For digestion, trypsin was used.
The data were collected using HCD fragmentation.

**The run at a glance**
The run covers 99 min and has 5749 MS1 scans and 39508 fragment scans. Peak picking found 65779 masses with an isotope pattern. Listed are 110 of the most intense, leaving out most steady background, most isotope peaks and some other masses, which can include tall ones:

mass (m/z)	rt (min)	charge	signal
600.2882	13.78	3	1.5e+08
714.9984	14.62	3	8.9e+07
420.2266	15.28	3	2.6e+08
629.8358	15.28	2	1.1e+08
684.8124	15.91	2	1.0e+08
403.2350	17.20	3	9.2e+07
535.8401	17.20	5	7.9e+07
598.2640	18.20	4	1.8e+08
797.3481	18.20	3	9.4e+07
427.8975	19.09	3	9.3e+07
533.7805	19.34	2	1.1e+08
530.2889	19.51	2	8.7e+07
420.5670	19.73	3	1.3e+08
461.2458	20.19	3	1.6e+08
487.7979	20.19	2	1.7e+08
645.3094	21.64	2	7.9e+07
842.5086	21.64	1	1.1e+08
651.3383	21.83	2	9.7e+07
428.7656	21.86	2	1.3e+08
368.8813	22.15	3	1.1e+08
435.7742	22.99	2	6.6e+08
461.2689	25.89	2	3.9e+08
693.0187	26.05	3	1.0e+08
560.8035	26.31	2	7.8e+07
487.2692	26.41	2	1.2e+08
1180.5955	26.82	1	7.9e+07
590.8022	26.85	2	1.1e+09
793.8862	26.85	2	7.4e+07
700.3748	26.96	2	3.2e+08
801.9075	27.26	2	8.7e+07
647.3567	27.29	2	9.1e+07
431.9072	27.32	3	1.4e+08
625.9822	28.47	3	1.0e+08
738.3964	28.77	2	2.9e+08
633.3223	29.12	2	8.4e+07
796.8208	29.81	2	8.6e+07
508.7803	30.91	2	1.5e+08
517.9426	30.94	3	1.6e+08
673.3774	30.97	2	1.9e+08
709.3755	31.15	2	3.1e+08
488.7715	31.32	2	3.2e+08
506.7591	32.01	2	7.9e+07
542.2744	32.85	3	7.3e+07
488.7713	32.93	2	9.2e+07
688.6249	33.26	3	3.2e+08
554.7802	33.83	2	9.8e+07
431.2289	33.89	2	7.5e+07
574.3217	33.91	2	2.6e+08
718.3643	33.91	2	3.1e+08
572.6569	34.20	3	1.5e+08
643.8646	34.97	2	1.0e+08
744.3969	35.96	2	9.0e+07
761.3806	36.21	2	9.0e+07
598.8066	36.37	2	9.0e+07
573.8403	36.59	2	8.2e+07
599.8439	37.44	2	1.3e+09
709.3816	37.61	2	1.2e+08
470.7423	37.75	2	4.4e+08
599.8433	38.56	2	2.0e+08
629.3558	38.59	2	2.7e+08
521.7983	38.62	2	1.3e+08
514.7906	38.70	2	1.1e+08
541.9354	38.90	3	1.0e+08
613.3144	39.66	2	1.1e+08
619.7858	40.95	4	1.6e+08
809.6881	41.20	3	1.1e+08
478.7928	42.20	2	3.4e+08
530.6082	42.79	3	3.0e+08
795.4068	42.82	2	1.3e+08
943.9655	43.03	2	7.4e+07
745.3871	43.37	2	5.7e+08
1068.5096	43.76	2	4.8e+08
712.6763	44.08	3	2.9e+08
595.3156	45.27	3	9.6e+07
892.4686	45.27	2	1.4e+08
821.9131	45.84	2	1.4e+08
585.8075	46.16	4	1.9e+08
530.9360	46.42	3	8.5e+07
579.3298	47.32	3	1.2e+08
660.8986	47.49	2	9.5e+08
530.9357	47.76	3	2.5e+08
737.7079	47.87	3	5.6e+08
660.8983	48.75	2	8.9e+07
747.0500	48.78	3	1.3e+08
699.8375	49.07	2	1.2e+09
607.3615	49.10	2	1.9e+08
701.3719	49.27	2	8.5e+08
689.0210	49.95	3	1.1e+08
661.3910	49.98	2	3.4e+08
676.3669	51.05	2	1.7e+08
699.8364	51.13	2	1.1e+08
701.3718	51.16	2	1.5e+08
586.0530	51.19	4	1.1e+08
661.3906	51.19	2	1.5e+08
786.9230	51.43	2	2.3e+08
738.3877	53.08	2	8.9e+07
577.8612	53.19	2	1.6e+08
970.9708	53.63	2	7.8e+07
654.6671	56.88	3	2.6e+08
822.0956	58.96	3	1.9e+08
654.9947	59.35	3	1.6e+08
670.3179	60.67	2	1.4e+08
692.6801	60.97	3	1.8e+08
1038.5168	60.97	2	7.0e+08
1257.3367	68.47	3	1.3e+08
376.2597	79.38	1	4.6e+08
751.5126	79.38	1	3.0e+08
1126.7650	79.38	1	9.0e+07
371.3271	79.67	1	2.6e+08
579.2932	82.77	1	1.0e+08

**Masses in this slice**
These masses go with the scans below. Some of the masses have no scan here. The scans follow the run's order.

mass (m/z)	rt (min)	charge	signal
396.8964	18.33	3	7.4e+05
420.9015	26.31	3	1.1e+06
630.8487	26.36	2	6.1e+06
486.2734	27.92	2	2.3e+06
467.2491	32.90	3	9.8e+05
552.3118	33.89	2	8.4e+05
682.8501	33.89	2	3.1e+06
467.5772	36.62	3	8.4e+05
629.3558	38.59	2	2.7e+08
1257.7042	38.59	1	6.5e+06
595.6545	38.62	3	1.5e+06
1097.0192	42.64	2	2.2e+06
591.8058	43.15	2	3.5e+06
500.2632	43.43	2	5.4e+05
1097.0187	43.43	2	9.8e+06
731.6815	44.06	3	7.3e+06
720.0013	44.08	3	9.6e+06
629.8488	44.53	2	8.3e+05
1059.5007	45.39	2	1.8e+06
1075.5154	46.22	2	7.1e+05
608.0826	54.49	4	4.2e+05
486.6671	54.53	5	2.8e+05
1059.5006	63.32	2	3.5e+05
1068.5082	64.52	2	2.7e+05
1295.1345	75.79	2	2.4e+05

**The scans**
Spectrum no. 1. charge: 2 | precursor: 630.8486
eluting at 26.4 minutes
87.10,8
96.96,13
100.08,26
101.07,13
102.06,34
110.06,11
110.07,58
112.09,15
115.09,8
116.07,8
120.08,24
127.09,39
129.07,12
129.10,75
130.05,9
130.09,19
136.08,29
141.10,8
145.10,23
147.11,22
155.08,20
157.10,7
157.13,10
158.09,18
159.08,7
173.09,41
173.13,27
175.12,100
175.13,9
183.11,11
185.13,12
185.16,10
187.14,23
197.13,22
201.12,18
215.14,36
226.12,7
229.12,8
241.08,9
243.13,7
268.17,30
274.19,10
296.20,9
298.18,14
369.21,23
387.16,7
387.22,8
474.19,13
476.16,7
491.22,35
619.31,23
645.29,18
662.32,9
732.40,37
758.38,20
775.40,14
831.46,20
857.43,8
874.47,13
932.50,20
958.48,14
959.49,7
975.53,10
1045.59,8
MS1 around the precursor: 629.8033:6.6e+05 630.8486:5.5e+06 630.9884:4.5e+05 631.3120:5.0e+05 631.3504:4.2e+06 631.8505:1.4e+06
Best match: ATLTVLK[Carbamyl]SNDR
P(correct): 90%
Peak assignments: 175.12 y(1), 173.09 b(2), 491.22 y(4), 268.17 b(3)-H2O, 369.21 b(4)-H2O, 145.10 a(2), 758.38 y(6)-NH3, 155.08 b(2)-H2O, 158.09 y(1)-NH3, 645.29 y(5)-NH3, 112.09 Imm-R-NH3, 775.40 y(6), 874.47 y(7), 474.19 y(4)-NH3, 975.53 y(8), 662.32 y(5), 387.22 b(4), 387.16 y(3)-NH3

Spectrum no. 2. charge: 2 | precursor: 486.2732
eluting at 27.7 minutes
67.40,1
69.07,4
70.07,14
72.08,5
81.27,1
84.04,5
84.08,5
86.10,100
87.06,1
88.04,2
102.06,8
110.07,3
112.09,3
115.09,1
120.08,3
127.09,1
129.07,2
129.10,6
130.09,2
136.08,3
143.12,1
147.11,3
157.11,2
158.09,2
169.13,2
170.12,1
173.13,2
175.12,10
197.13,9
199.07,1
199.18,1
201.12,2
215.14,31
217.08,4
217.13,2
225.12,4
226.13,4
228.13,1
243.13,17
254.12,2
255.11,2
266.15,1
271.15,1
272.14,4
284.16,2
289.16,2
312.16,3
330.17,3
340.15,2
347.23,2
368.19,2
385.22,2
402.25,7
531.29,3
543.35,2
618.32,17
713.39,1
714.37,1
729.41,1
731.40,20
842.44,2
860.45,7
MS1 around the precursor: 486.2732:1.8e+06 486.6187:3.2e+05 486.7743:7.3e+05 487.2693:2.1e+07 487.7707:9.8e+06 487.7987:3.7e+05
Best match: ELDAPVSLK
P(correct): 95%
Peak assignments: 86.10 Imm-L/I, 215.14 a(2), 243.13 b(2), 70.07 Imm-P, 197.13 internal PV, 102.06 a(1), 129.10 y(1)-H2O, 72.08 Imm-V, 84.08 Imm-K-NH3, 84.04 Imm-E-H2O, 225.12 b(2)-H2O, 147.11 y(1), 330.17 a(3), 347.23 y(3), 201.12 internal SL, 543.35 y(5), 340.15 b(3)-H2O, 130.09 y(1)-NH3, 88.04 Imm-D, 284.16 internal PVS, 169.13 internal PV-CO, 173.13 internal SL-CO, 266.15 internal PVS-H2O, 729.41 y(7)

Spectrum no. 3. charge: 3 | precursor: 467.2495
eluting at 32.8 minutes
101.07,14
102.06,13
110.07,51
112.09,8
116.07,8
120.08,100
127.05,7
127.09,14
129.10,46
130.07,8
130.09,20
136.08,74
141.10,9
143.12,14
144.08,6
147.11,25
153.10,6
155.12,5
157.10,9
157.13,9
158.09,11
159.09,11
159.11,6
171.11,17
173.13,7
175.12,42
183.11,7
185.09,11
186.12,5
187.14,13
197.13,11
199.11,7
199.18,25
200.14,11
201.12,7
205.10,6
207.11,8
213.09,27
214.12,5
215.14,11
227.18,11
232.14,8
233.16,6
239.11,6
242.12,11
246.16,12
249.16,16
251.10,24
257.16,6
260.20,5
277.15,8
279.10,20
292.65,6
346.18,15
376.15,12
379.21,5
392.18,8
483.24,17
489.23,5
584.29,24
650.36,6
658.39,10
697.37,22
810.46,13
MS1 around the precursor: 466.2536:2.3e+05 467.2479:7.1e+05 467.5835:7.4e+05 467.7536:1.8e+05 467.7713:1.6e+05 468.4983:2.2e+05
Best match: TPDYLLLTHNGR
P(correct): 99%
Peak assignments: 136.08 Imm-Y, 110.07 Imm-H, 175.12 y(1), 584.29 y(5), 697.37 y(6), 483.24 y(4), 171.11 a(2), 346.18 y(3), 810.46 y(7), 376.15 internal PDY, 242.12 y(4)++, 158.09 y(1)-NH3, 112.09 Imm-R-NH3, 232.14 y(2), 392.18 internal DYL, 199.11 b(2), 292.65 y(5)++, 489.23 internal PDYL

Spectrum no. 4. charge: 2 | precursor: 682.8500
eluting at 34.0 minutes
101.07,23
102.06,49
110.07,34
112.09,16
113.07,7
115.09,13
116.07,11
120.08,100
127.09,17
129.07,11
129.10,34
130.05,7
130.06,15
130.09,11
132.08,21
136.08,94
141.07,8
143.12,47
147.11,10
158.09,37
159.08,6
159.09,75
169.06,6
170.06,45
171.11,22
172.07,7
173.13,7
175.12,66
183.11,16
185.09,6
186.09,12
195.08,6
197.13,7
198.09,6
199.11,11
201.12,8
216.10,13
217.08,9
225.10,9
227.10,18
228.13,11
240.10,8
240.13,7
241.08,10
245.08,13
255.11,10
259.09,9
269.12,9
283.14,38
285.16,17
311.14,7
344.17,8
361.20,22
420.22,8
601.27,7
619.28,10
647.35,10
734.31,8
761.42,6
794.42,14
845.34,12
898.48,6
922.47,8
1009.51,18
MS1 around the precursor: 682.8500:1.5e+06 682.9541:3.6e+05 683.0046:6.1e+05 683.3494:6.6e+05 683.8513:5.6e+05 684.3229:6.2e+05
Best match: GINASQFNLSGTR
P(correct): 99%
Peak assignments: 120.08 Imm-F, 175.12 y(1), 143.12 a(2), 158.09 y(1)-NH3, 101.07 Imm-Q, 171.11 b(2), 1009.51 y(9), 285.16 b(3), 112.09 Imm-R-NH3, 794.42 y(7), 647.35 y(6), 922.47 y(8), 420.22 y(4)

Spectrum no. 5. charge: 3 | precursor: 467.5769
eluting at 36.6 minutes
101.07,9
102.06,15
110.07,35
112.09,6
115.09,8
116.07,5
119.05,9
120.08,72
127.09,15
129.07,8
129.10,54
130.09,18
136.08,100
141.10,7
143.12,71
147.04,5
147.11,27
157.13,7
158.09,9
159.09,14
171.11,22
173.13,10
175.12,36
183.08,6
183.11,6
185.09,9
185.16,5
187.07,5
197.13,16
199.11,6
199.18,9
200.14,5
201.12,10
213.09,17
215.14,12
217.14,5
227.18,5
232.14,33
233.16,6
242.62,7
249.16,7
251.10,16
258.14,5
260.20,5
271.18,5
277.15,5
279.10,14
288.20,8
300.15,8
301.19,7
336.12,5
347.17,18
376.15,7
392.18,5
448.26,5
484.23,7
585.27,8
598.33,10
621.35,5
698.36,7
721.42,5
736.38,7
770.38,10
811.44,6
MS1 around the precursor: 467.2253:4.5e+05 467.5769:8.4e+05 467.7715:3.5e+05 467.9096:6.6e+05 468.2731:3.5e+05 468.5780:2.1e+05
Relative to scan 3, this peptide measures about 0.98 Da heavier. Shared peaks include scan 3's b(2), y(1) and y(2). Shifted by that mass, divided by the ion's charge: scan 3's y(3) to 347.17, y(4) to 484.23, y(4)++ to 242.62, y(5) to 585.27, y(6) to 698.36.
Best match: TPDYLLLTHN[Deamidated]GR
P(correct): 99%
Peak assignments: 136.08 Imm-Y, 175.12 y(1), 110.07 Imm-H, 232.14 y(2), 171.11 a(2), 347.17 y(3), 158.09 y(1)-NH3, 585.27 y(5), 698.36 y(6), 376.15 internal PDY, 242.62 y(4)++, 484.23 y(4), 811.44 y(7), 112.09 Imm-R-NH3, 199.11 b(2), 392.18 internal DYL

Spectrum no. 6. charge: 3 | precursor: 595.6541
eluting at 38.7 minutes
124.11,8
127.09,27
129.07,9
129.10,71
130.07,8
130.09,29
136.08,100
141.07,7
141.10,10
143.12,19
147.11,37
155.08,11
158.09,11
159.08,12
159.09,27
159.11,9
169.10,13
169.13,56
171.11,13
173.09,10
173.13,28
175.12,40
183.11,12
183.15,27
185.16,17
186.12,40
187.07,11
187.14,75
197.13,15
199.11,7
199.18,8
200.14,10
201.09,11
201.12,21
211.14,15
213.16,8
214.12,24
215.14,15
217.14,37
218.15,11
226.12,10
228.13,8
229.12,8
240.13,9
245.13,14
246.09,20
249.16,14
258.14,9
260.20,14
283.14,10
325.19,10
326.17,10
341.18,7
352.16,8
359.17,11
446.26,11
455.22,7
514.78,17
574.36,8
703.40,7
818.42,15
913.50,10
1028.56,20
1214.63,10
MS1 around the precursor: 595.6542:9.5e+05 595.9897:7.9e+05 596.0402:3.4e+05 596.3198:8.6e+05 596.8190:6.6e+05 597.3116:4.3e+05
Best match: IMNVIGEPIDEKGELK
P(correct): 99%
Peak assignments: 129.10 y(1)-H2O, 217.14 a(2), 147.11 y(1), 130.09 y(1)-NH3, 1028.56 y(9), 514.78 y(9)++, 818.42 y(7), 260.20 y(2), 245.13 b(2), 359.17 b(3), 446.26 y(4), 326.17 internal PID, 1214.63 y(11), 913.50 y(8)-H2O, 574.36 y(5), 703.40 y(6), 455.22 internal EPID

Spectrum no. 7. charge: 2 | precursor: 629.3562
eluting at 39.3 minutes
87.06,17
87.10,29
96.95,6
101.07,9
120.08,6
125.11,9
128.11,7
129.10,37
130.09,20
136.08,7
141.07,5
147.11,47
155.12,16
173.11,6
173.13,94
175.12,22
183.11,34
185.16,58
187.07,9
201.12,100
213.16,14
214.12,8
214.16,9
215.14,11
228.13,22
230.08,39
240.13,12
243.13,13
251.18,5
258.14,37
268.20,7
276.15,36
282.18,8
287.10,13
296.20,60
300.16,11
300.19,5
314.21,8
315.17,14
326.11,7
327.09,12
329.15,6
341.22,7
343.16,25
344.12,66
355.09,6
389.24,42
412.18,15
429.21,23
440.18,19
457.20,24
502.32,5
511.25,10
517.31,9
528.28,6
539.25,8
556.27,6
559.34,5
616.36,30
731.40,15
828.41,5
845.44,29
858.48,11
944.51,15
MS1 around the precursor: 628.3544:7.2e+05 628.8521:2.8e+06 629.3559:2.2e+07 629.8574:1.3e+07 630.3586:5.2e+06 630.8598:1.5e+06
Best match: LSLVNDGGIIEK
P(correct): 99%
Peak assignments: 201.12 b(2), 173.13 a(2), 344.12 internal NDGG, 296.20 b(3)-H2O, 185.16 internal LV-CO, 147.11 y(1), 389.24 y(3), 230.08 internal ND, 258.14 y(2)-H2O, 129.10 y(1)-H2O, 276.15 y(2), 183.11 b(2)-H2O, 616.36 y(6), 845.44 y(8), 343.16 internal DGGI, 228.13 internal GGI, 130.09 y(1)-NH3, 87.06 Imm-N, 731.40 y(7), 944.51 y(9), 213.16 internal LV, 243.13 internal IE, 287.10 internal NDG, 215.14 internal IE-CO, 314.21 b(3), 214.12 internal VN, 282.18 internal SLV-H2O, 341.22 internal GGII, 329.15 internal VND, 300.19 internal SLV, 559.34 y(5), 502.32 y(4), 828.41 y(8)-NH3

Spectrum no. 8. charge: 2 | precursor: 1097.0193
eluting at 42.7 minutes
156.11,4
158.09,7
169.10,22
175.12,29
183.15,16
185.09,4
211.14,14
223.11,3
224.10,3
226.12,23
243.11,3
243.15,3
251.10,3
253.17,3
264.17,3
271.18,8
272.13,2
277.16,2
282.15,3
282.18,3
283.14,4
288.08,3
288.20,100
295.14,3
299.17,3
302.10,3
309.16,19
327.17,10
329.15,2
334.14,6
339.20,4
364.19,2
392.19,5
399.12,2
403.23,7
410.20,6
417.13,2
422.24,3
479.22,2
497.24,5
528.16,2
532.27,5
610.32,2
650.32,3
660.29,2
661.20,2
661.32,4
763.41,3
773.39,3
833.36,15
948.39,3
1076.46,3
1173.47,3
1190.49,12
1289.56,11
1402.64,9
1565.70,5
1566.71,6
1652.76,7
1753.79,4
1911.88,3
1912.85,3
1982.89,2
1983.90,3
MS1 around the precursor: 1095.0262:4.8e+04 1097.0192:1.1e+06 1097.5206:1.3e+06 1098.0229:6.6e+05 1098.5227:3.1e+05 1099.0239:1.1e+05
Best match: IPAGTTSYLVNQDD[Carbamidomethyl]EEDLR
P(correct): 45%
Alternatives: LPAGTTSYLVNQDD[Carbamidomethyl]EEDLR, probability 45%
Peak assignments under the best match: 288.20 y(2), 175.12 y(1), 226.12 internal PAG, 169.10 internal PA, 183.15 a(2), 833.36 y(6), 211.14 b(2), 1190.49 y(9), 1289.56 y(10), 327.17 internal PAGT, 1402.64 y(11), 271.18 y(2)-NH3, 158.09 y(1)-NH3, 403.23 y(3), 1566.71 y(12) 13C, 532.27 y(4), 1565.70 y(12), 339.20 b(4), 1753.79 y(14), 661.32 y(5), 422.24 b(5)-H2O, 1173.47 y(9)-NH3, 1983.90 y(17) 13C, 948.39 y(7), 1076.46 y(8), 302.10 internal D[Carbamidomethyl]E, 243.11 internal NQ, 251.10 internal SY, 773.39 b(8)-H2O, 223.11 internal SY-CO, 288.08 internal DD[Carbamidomethyl], 282.18 b(3), 264.17 b(3)-H2O, 1982.89 y(17), 277.16 internal YL, 364.19 internal SYL, 399.12 internal DD[Carbamidomethyl]E-H2O, 417.13 internal DD[Carbamidomethyl]E, 610.32 b(7)-H2O

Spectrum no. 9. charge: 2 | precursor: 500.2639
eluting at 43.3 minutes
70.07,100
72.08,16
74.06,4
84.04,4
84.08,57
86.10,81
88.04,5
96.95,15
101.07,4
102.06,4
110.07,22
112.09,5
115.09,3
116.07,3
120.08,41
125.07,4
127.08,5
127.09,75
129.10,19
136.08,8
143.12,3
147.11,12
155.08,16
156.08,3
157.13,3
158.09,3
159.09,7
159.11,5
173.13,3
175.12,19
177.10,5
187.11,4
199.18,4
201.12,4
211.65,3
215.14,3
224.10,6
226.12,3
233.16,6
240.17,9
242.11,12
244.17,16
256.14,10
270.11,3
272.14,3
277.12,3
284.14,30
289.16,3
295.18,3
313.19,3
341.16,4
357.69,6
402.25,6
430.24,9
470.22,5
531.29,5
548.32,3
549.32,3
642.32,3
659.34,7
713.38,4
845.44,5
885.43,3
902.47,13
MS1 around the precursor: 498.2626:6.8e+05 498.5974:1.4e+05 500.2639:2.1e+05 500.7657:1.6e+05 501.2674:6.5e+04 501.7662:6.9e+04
Best match: PGSVQEINR
P(correct): 99%
Peak assignments: 70.07 Imm-P, 86.10 Imm-L/I, 127.09 a(2), 175.12 y(1), 72.08 Imm-V, 155.08 b(2), 902.47 y(8), 242.11 b(3), 659.34 y(5), 224.10 b(3)-H2O, 402.25 y(3), 159.11 internal SV-CO, 112.09 Imm-R-NH3, 845.44 y(7), 531.29 y(4), 101.07 Imm-Q, 187.11 internal SV, 102.06 Imm-E, 84.04 Imm-E-H2O, 885.43 y(8)-NH3, 272.14 y(2)-NH3, 289.16 y(2), 158.09 y(1)-NH3, 642.32 y(5)-NH3

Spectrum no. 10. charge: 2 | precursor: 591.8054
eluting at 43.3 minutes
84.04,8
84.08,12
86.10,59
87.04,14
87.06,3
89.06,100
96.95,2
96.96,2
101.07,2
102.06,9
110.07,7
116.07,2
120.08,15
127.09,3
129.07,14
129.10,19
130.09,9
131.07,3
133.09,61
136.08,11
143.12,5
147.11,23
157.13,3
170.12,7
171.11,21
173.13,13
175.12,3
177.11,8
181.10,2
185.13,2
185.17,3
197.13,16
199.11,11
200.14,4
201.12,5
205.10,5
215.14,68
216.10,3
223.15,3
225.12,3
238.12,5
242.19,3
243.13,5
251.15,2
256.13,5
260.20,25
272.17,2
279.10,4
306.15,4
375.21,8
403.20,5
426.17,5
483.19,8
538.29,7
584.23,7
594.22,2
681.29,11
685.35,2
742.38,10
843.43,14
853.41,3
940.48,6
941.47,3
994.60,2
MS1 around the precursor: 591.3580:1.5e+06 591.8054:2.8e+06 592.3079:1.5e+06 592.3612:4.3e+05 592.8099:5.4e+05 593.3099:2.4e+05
Best match: EIPTGFYDIK
P(correct): 99%
Peak assignments: 215.14 a(2), 86.10 Imm-L/I, 260.20 y(2), 147.11 y(1), 129.10 y(1)-H2O, 120.08 Imm-F, 843.43 y(7), 84.08 Imm-K-NH3, 681.29 internal PTGFYD, 136.08 Imm-Y, 742.38 y(6), 102.06 a(1), 130.09 y(1)-NH3, 483.19 internal GFYD, 84.04 Imm-E-H2O, 538.29 y(4), 940.48 y(8), 403.20 internal PTGF, 238.12 internal PTG-H2O, 426.17 internal FYD, 256.13 internal PTG, 243.13 b(2), 306.15 internal TGF, 225.12 b(2)-H2O, 242.19 y(2)-H2O, 685.35 y(5)

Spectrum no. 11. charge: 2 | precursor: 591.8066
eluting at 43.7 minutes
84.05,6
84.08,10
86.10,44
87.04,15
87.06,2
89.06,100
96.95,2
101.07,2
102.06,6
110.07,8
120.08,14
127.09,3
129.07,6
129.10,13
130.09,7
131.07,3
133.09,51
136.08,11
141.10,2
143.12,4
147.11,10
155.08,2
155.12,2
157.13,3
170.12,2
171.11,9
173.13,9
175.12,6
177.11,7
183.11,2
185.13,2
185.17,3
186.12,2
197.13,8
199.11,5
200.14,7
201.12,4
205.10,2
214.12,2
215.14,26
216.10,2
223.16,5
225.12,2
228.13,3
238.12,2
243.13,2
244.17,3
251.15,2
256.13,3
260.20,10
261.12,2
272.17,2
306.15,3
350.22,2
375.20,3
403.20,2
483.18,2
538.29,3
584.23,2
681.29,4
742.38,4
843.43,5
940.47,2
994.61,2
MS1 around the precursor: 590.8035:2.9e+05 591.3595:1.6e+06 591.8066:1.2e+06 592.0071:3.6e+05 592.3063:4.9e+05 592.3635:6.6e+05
Same precursor as scan 10 and at about the same time. The peaks in common include scan 10's b(2), y(1), y(2), y(4), y(6), y(7) and y(8).
Best match: EIPTGFYDIK
P(correct): 99%
Peak assignments: 86.10 Imm-L/I, 215.14 a(2), 120.08 Imm-F, 129.10 y(1)-H2O, 136.08 Imm-Y, 147.11 y(1), 84.08 Imm-K-NH3, 260.20 y(2), 130.09 y(1)-NH3, 102.06 a(1), 84.05 Imm-E-H2O, 843.43 y(7), 681.29 internal PTGFYD, 742.38 y(6), 538.29 y(4), 306.15 internal TGF, 256.13 internal PTG, 483.18 internal GFYD, 238.12 internal PTG-H2O, 403.20 internal PTGF, 940.47 y(8), 225.12 b(2)-H2O, 243.13 b(2)

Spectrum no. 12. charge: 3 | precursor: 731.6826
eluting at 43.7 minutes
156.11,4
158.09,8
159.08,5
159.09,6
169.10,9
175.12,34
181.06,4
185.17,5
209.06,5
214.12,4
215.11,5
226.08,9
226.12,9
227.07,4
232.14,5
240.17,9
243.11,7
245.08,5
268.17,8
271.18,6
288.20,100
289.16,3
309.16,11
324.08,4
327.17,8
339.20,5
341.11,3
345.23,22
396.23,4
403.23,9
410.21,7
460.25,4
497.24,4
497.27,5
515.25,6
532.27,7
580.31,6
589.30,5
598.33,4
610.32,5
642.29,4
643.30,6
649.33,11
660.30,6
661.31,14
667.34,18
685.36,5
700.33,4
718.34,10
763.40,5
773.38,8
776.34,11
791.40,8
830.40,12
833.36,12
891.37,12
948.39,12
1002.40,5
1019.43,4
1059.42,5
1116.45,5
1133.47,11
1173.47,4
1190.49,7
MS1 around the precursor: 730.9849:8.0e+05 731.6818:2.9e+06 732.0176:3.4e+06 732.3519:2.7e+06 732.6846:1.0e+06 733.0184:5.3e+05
Best match: [Carbamidomethyl]-IPAGTTSYLVNQDDEEDLR
P(correct): 35%
Alternatives: [Carbamidomethyl]-LPAGTTSYLVNQDDEEDLR, probability 35%; something unlisted, probability 30%
Peak assignments under the best match: 288.20 y(2), 175.12 y(1), 667.34 b(7)-H2O, 661.31 y(5), 830.40 b(8)-H2O, 891.37 y(7), 1133.47 y(9), 776.34 y(6), 403.23 y(3), 226.12 internal PAG, 169.10 internal PA, 240.17 a(2), 268.17 b(2), 158.09 y(1)-NH3, 327.17 internal PAGT, 532.27 y(4), 243.11 internal NQ, 271.18 y(2)-NH3, 580.31 b(6)-H2O, 643.30 y(5)-H2O, 515.25 y(4)-NH3, 685.36 b(7), 1002.40 y(8)-NH3, 339.20 b(3), 497.27 b(5), 215.11 internal NQ-CO, 1116.45 y(9)-NH3, 159.08 internal GT, 245.08 internal DE, 1019.43 y(8), 598.33 b(6), 214.12 internal VN, 227.07 internal DE-H2O, 396.23 b(4)

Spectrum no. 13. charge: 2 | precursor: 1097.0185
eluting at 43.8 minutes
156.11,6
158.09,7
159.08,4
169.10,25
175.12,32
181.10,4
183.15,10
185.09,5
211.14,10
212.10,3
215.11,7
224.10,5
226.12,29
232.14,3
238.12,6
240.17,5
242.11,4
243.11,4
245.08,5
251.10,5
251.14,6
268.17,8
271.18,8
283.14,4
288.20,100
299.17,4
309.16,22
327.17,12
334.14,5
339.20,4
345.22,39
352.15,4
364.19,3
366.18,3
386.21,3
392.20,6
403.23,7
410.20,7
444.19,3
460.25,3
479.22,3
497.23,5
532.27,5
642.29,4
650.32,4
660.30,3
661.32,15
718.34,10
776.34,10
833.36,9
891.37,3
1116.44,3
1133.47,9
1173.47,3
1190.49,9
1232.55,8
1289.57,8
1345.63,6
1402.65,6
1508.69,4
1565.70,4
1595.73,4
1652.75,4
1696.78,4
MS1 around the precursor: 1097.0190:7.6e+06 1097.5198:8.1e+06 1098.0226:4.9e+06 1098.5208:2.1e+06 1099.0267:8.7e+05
Best match: [Carbamidomethyl]-IPAGTTSYLVNQDDEEDLR
P(correct): 35%
Alternatives: [Carbamidomethyl]-LPAGTTSYLVNQDDEEDLR, probability 35%; something unlisted, probability 30%
Peak assignments under the best match: 288.20 y(2), 175.12 y(1), 226.12 internal PAG, 169.10 internal PA, 661.32 y(5), 327.17 internal PAGT, 776.34 y(6), 1133.47 y(9), 268.17 b(2), 271.18 y(2)-NH3, 1232.55 y(10), 158.09 y(1)-NH3, 215.11 internal NQ-CO, 403.23 y(3), 1345.63 y(11), 532.27 y(4), 240.17 a(2), 334.14 internal TSY-H2O, 251.10 internal SY, 245.08 internal DE, 1595.73 y(13), 243.11 internal NQ, 339.20 b(3), 1508.69 y(12), 352.15 internal TSY, 159.08 internal GT, 1696.78 y(14), 1116.44 y(9)-NH3, 386.21 y(3)-NH3, 364.19 internal SYL, 891.37 y(7)

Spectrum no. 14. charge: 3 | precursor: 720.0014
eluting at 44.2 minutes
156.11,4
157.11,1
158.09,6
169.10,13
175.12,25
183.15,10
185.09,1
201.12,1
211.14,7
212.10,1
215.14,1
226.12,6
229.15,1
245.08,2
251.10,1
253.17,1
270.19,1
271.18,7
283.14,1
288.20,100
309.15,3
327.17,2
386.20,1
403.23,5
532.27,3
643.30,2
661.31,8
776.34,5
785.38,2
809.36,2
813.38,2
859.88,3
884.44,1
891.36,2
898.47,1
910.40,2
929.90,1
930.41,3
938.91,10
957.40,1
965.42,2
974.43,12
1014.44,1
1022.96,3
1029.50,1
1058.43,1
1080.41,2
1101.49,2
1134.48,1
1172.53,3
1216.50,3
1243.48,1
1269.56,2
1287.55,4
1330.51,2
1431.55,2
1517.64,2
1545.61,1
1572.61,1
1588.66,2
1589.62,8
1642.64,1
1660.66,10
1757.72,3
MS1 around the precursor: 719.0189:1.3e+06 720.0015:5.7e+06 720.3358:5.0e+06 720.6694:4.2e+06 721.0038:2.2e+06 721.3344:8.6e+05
Best match: not identified

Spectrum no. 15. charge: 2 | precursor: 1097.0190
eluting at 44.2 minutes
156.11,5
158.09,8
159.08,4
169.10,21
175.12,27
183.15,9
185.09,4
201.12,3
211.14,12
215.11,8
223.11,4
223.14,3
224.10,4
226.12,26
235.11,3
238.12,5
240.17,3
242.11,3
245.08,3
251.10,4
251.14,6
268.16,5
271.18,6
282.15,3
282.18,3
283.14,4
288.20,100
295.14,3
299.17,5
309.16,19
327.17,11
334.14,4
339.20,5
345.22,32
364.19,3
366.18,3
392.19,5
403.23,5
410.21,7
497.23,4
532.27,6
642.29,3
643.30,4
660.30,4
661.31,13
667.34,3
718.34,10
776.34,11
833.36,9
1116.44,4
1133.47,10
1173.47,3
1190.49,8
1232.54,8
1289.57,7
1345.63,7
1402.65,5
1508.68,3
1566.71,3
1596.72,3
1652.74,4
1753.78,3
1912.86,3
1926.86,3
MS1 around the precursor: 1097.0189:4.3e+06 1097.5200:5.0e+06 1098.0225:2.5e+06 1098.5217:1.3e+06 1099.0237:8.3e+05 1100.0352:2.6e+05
Best match: IPAGTTSYLVNQD[Carbamidomethyl]DEEDLR
P(correct): 10%
Alternatives: LPAGTTSYLVNQD[Carbamidomethyl]DEEDLR, probability 10%; IPAGTTSYLVNQDD[Carbamidomethyl]EEDLR, probability 10%; [Carbamidomethyl]-IPAGTTSYLVNQDDEEDLR, probability 5%; something unlisted, probability 65%
Peak assignments under the best match: 288.20 y(2), 175.12 y(1), 226.12 internal PAG, 169.10 internal PA, 661.31 y(5), 211.14 b(2), 776.34 y(6), 327.17 internal PAGT, 183.15 a(2), 158.09 y(1)-NH3, 1190.49 y(9), 1289.57 y(10), 271.18 y(2)-NH3, 532.27 y(4), 403.23 y(3), 339.20 b(4), 1402.65 y(11), 223.11 internal SY-CO, 251.10 internal SY, 159.08 internal GT, 643.30 y(5)-H2O, 1652.74 y(13), 1753.78 y(14), 364.19 internal SYL, 245.08 internal DE, 282.18 b(3), 1173.47 y(9)-NH3

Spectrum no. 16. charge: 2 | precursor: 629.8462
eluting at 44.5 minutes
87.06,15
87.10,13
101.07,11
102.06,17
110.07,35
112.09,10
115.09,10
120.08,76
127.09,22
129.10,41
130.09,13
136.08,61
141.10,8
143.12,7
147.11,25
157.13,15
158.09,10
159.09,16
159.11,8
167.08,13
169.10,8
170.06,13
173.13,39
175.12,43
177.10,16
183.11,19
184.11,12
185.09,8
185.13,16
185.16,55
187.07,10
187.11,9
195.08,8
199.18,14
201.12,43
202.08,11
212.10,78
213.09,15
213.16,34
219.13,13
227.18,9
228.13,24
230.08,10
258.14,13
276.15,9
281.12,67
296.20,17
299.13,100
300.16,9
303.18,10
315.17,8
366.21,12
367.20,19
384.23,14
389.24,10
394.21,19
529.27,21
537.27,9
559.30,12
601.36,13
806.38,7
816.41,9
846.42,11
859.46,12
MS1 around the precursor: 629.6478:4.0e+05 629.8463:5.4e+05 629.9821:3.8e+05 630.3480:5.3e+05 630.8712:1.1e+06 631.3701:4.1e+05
Compared with scan 7, the neutral mass is about 0.98 Da heavier. Recurring here: scan 7's b(2), y(1), y(2) and y(3). Shifted by that mass: that scan's y(8) to 846.42.
Best match: LSLVN[Deamidated]DGGIIEK
P(correct): 75%
Alternatives: something unlisted, probability 25%
Peak assignments: 201.12 b(2), 129.10 y(1)-H2O, 173.13 a(2), 147.11 y(1), 183.11 b(2)-H2O, 102.06 Imm-E, 296.20 b(3)-H2O, 130.09 y(1)-NH3, 258.14 y(2)-H2O, 846.42 y(8), 389.24 y(3), 276.15 y(2)

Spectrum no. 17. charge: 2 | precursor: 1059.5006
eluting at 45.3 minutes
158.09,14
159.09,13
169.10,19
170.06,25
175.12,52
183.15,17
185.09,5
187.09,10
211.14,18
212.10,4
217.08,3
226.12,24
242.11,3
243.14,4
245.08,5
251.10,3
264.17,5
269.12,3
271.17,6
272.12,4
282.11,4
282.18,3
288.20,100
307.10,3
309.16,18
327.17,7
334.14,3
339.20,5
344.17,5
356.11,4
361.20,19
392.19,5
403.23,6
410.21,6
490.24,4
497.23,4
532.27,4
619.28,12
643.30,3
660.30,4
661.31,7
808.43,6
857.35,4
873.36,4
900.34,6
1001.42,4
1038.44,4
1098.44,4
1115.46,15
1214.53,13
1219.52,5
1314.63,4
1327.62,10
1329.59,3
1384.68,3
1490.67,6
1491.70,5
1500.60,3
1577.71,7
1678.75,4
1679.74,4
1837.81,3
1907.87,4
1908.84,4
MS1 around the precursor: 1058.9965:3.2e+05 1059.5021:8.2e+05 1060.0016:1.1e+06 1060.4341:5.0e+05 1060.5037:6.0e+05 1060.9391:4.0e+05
Best match: IPAGTTSYLVNQD[Dehydrated]DEEDLR
P(correct): 30%
Alternatives: IPAGTTSYLVNQDD[Dehydrated]EEDLR, probability 30%; LPAGTTSYLVNQDD[Dehydrated]EEDLR, probability 30%; something unlisted, probability 10%
Peak assignments under the best match: 288.20 y(2), 175.12 y(1), 226.12 internal PAG, 169.10 internal PA, 211.14 b(2), 183.15 a(2), 1115.46 y(9), 158.09 y(1)-NH3, 1214.53 y(10), 1327.62 y(11), 1577.71 y(13), 661.31 y(5), 1490.67 y(12), 271.17 y(2)-NH3, 403.23 y(3), 264.17 b(3)-H2O, 245.08 internal DE, 339.20 b(4), 1098.44 y(9)-NH3, 532.27 y(4), 1907.87 y(17), 1001.42 y(8), 873.36 y(7), 1678.75 y(14), 251.10 internal SY, 217.08 internal DE-CO, 282.18 b(3), 643.30 y(5)-H2O

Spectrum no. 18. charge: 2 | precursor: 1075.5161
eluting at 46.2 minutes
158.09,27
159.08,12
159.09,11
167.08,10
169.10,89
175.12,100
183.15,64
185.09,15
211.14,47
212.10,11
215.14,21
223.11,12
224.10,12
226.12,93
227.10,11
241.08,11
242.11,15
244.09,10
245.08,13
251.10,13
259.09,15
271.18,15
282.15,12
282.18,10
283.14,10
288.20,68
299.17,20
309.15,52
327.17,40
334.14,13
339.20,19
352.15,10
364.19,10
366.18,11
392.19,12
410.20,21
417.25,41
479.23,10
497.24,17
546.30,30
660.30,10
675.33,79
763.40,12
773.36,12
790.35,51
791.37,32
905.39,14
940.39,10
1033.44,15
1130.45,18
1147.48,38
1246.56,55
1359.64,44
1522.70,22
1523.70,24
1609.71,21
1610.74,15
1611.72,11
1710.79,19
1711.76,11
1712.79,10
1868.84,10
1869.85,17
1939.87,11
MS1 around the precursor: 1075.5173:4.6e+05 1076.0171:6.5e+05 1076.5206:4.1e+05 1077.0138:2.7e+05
Best match: unassigned

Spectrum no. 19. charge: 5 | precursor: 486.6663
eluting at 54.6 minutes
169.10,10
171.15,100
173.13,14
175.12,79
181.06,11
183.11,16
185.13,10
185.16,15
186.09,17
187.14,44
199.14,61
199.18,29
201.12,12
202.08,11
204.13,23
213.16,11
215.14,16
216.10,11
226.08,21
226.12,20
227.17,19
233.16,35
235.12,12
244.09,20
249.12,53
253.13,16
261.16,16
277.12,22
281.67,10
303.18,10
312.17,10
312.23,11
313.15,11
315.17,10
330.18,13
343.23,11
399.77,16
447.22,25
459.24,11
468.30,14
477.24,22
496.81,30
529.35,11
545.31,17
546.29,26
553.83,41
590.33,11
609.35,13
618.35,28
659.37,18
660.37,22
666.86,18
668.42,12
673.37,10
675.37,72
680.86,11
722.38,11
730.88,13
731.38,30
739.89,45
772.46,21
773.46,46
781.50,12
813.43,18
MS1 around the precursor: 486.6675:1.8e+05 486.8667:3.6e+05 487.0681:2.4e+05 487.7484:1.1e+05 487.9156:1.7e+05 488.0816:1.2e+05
Best match: SNKFLTLFENENGHIRLLQR
P(correct): 99%
Peak assignments: 175.12 y(1), 675.37 y(11)++, 249.12 internal FE-CO, 739.89 y(12)++, 187.14 internal LT-CO, 553.83 y(9)++, 233.16 internal FL-CO, 496.81 y(8)++, 731.38 y(12)-NH3++, 199.18 internal LL-CO, 618.35 y(10)++, 477.24 b(4), 277.12 internal FE, 226.08 internal EN-H2O, 244.09 internal EN, 227.17 internal LL, 666.86 y(11)-NH3++, 813.43 y(13)++, 545.31 y(9)-NH3++, 399.77 y(6)++, 215.14 internal LT, 261.16 internal FL, 468.30 y(7)++, 730.88 y(12)-H2O++, 609.35 y(10)-H2O++, 330.18 b(3), 668.42 y(5)-NH3, 781.50 y(6)-NH3, 590.33 b(5), 529.35 y(4), 313.15 b(3)-NH3, 459.24 b(4)-H2O, 343.23 y(5)++, 216.10 internal EN-CO, 202.08 b(2), 673.37 b(6)-H2O, 303.18 y(2), 312.17 b(3)-H2O

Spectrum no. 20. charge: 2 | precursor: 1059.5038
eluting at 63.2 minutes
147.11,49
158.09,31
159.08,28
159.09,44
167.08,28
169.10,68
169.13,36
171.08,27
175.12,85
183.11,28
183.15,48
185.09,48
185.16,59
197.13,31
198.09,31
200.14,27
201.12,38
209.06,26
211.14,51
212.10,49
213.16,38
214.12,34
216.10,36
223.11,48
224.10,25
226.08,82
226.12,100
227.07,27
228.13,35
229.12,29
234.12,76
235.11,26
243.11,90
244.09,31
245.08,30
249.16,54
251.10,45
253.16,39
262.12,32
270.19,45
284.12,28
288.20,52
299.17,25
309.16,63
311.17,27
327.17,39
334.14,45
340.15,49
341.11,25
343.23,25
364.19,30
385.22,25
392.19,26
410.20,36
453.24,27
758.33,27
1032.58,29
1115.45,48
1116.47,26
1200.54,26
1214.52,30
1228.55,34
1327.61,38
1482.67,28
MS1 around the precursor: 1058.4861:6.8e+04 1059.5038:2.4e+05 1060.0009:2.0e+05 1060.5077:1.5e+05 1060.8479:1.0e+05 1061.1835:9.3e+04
Best match: IPAGTTSYLVNQDDEED[Dehydrated]LR
P(correct): 15%
Alternatives: LPAGTTSYLVNQDDEED[Dehydrated]LR, probability 15%; something unlisted, probability 70%
Peak assignments under the best match: 175.12 y(1), 288.20 y(2), 211.14 b(2), 183.15 a(2), 1115.45 y(9), 270.19 y(2)-H2O, 1327.61 y(11), 158.09 y(1)-NH3, 1214.52 y(10), 758.33 y(6), 385.22 y(3)

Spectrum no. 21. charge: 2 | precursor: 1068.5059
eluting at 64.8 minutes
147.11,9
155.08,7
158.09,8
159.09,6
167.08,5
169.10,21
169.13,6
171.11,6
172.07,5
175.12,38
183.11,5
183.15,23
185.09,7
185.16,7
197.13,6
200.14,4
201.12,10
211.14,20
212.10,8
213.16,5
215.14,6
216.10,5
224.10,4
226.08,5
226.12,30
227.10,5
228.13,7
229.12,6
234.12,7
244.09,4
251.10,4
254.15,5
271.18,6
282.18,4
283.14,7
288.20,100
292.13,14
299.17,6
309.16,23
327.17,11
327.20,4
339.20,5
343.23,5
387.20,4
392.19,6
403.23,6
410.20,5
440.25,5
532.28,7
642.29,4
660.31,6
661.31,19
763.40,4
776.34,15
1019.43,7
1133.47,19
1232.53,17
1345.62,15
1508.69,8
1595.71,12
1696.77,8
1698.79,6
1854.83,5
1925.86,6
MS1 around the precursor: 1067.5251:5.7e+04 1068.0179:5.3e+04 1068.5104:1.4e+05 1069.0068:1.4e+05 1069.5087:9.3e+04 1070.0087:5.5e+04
Best match: IPAGTTSYLVNQDDEEDLR
P(correct): 50%
Alternatives: LPAGTTSYLVNQDDEEDLR, probability 50%
Peak assignments under the best match: 288.20 y(2), 175.12 y(1), 226.12 internal PAG, 183.15 a(2), 169.10 internal PA, 211.14 b(2), 661.31 y(5), 1133.47 y(9), 1232.53 y(10), 776.34 y(6), 1345.62 y(11), 1595.71 y(13), 327.17 internal PAGT, 201.12 internal DL-CO, 158.09 y(1)-NH3, 1508.69 y(12), 1696.77 y(14), 185.16 internal LV-CO, 1019.43 y(8), 532.28 y(4), 271.18 y(2)-NH3, 229.12 internal DL, 1925.86 y(17), 403.23 y(3), 216.10 internal QD-CO, 1854.83 y(16), 440.25 b(5), 339.20 b(4), 213.16 internal LV, 282.18 b(3), 244.09 internal QD, 251.10 internal SY, 327.20 internal LVN

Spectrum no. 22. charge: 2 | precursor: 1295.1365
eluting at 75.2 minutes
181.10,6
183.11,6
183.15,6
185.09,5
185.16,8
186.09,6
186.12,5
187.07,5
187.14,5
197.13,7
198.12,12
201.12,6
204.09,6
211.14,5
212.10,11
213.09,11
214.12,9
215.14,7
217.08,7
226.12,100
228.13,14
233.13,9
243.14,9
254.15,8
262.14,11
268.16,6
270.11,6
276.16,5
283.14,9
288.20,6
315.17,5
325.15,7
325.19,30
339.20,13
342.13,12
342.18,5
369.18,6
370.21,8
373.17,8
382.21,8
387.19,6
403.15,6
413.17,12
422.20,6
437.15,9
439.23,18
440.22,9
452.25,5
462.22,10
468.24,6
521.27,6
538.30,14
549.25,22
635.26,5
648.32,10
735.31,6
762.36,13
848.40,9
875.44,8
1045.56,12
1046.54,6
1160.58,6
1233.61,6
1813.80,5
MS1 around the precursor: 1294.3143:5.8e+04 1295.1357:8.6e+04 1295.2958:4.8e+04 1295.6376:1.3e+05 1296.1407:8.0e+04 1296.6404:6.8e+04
Best match: GVPQINVC[Carbamidomethyl]FDIDAN[Deamidated]GILNVSAEDK
P(correct): 65%
Alternatives: GVPQINVC[Carbamidomethyl]FDIDANGILNVSAEDK with an M+1 precursor, probability 25%
Peak assignments under the best match: 549.25 y(5), 762.36 y(7), 1045.56 y(10), 262.14 y(2), 462.22 y(4), 648.32 y(6), 254.15 b(3), 875.44 y(8), 373.17 y(3)-H2O, 382.21 b(4), 1160.58 y(11)

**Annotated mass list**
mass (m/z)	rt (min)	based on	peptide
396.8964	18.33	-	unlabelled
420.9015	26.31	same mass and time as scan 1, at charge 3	ATLTVLK[Carbamyl]SNDR
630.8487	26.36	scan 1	ATLTVLK[Carbamyl]SNDR
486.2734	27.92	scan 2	ELDAPVSLK
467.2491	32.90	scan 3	TPDYLLLTHNGR
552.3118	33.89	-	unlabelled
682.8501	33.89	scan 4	GINASQFNLSGTR
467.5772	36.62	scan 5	TPDYLLLTHN[Deamidated]GR
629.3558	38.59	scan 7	LSLVNDGGIIEK
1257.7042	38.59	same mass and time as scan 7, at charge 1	LSLVNDGGIIEK
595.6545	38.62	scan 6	IMNVIGEPIDEKGELK
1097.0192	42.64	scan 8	IPAGTTSYLVNQDD[Carbamidomethyl]EEDLR (I or L uncertain)
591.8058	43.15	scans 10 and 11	EIPTGFYDIK
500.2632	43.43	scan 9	PGSVQEINR
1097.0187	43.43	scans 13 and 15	[Carbamidomethyl]-IPAGTTSYLVNQDDEEDLR (only a guess)
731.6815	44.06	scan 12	[Carbamidomethyl]-IPAGTTSYLVNQDDEEDLR (only a guess)
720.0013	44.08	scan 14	unlabelled
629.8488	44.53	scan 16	LSLVN[Deamidated]DGGIIEK (uncertain)
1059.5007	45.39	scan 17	IPAGTTSYLVNQD[Dehydrated]DEEDLR (site uncertain)
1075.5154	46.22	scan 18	unlabelled
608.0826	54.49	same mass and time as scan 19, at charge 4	SNKFLTLFENENGHIRLLQR
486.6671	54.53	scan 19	SNKFLTLFENENGHIRLLQR
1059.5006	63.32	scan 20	IPAGTTSYLVNQDDEED[Dehydrated]LR (only a guess)
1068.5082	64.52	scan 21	IPAGTTSYLVNQDDEEDLR (I or L uncertain)
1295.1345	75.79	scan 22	GVPQINVC[Carbamidomethyl]FDIDAN[Deamidated]GILNVSAEDK (uncertain)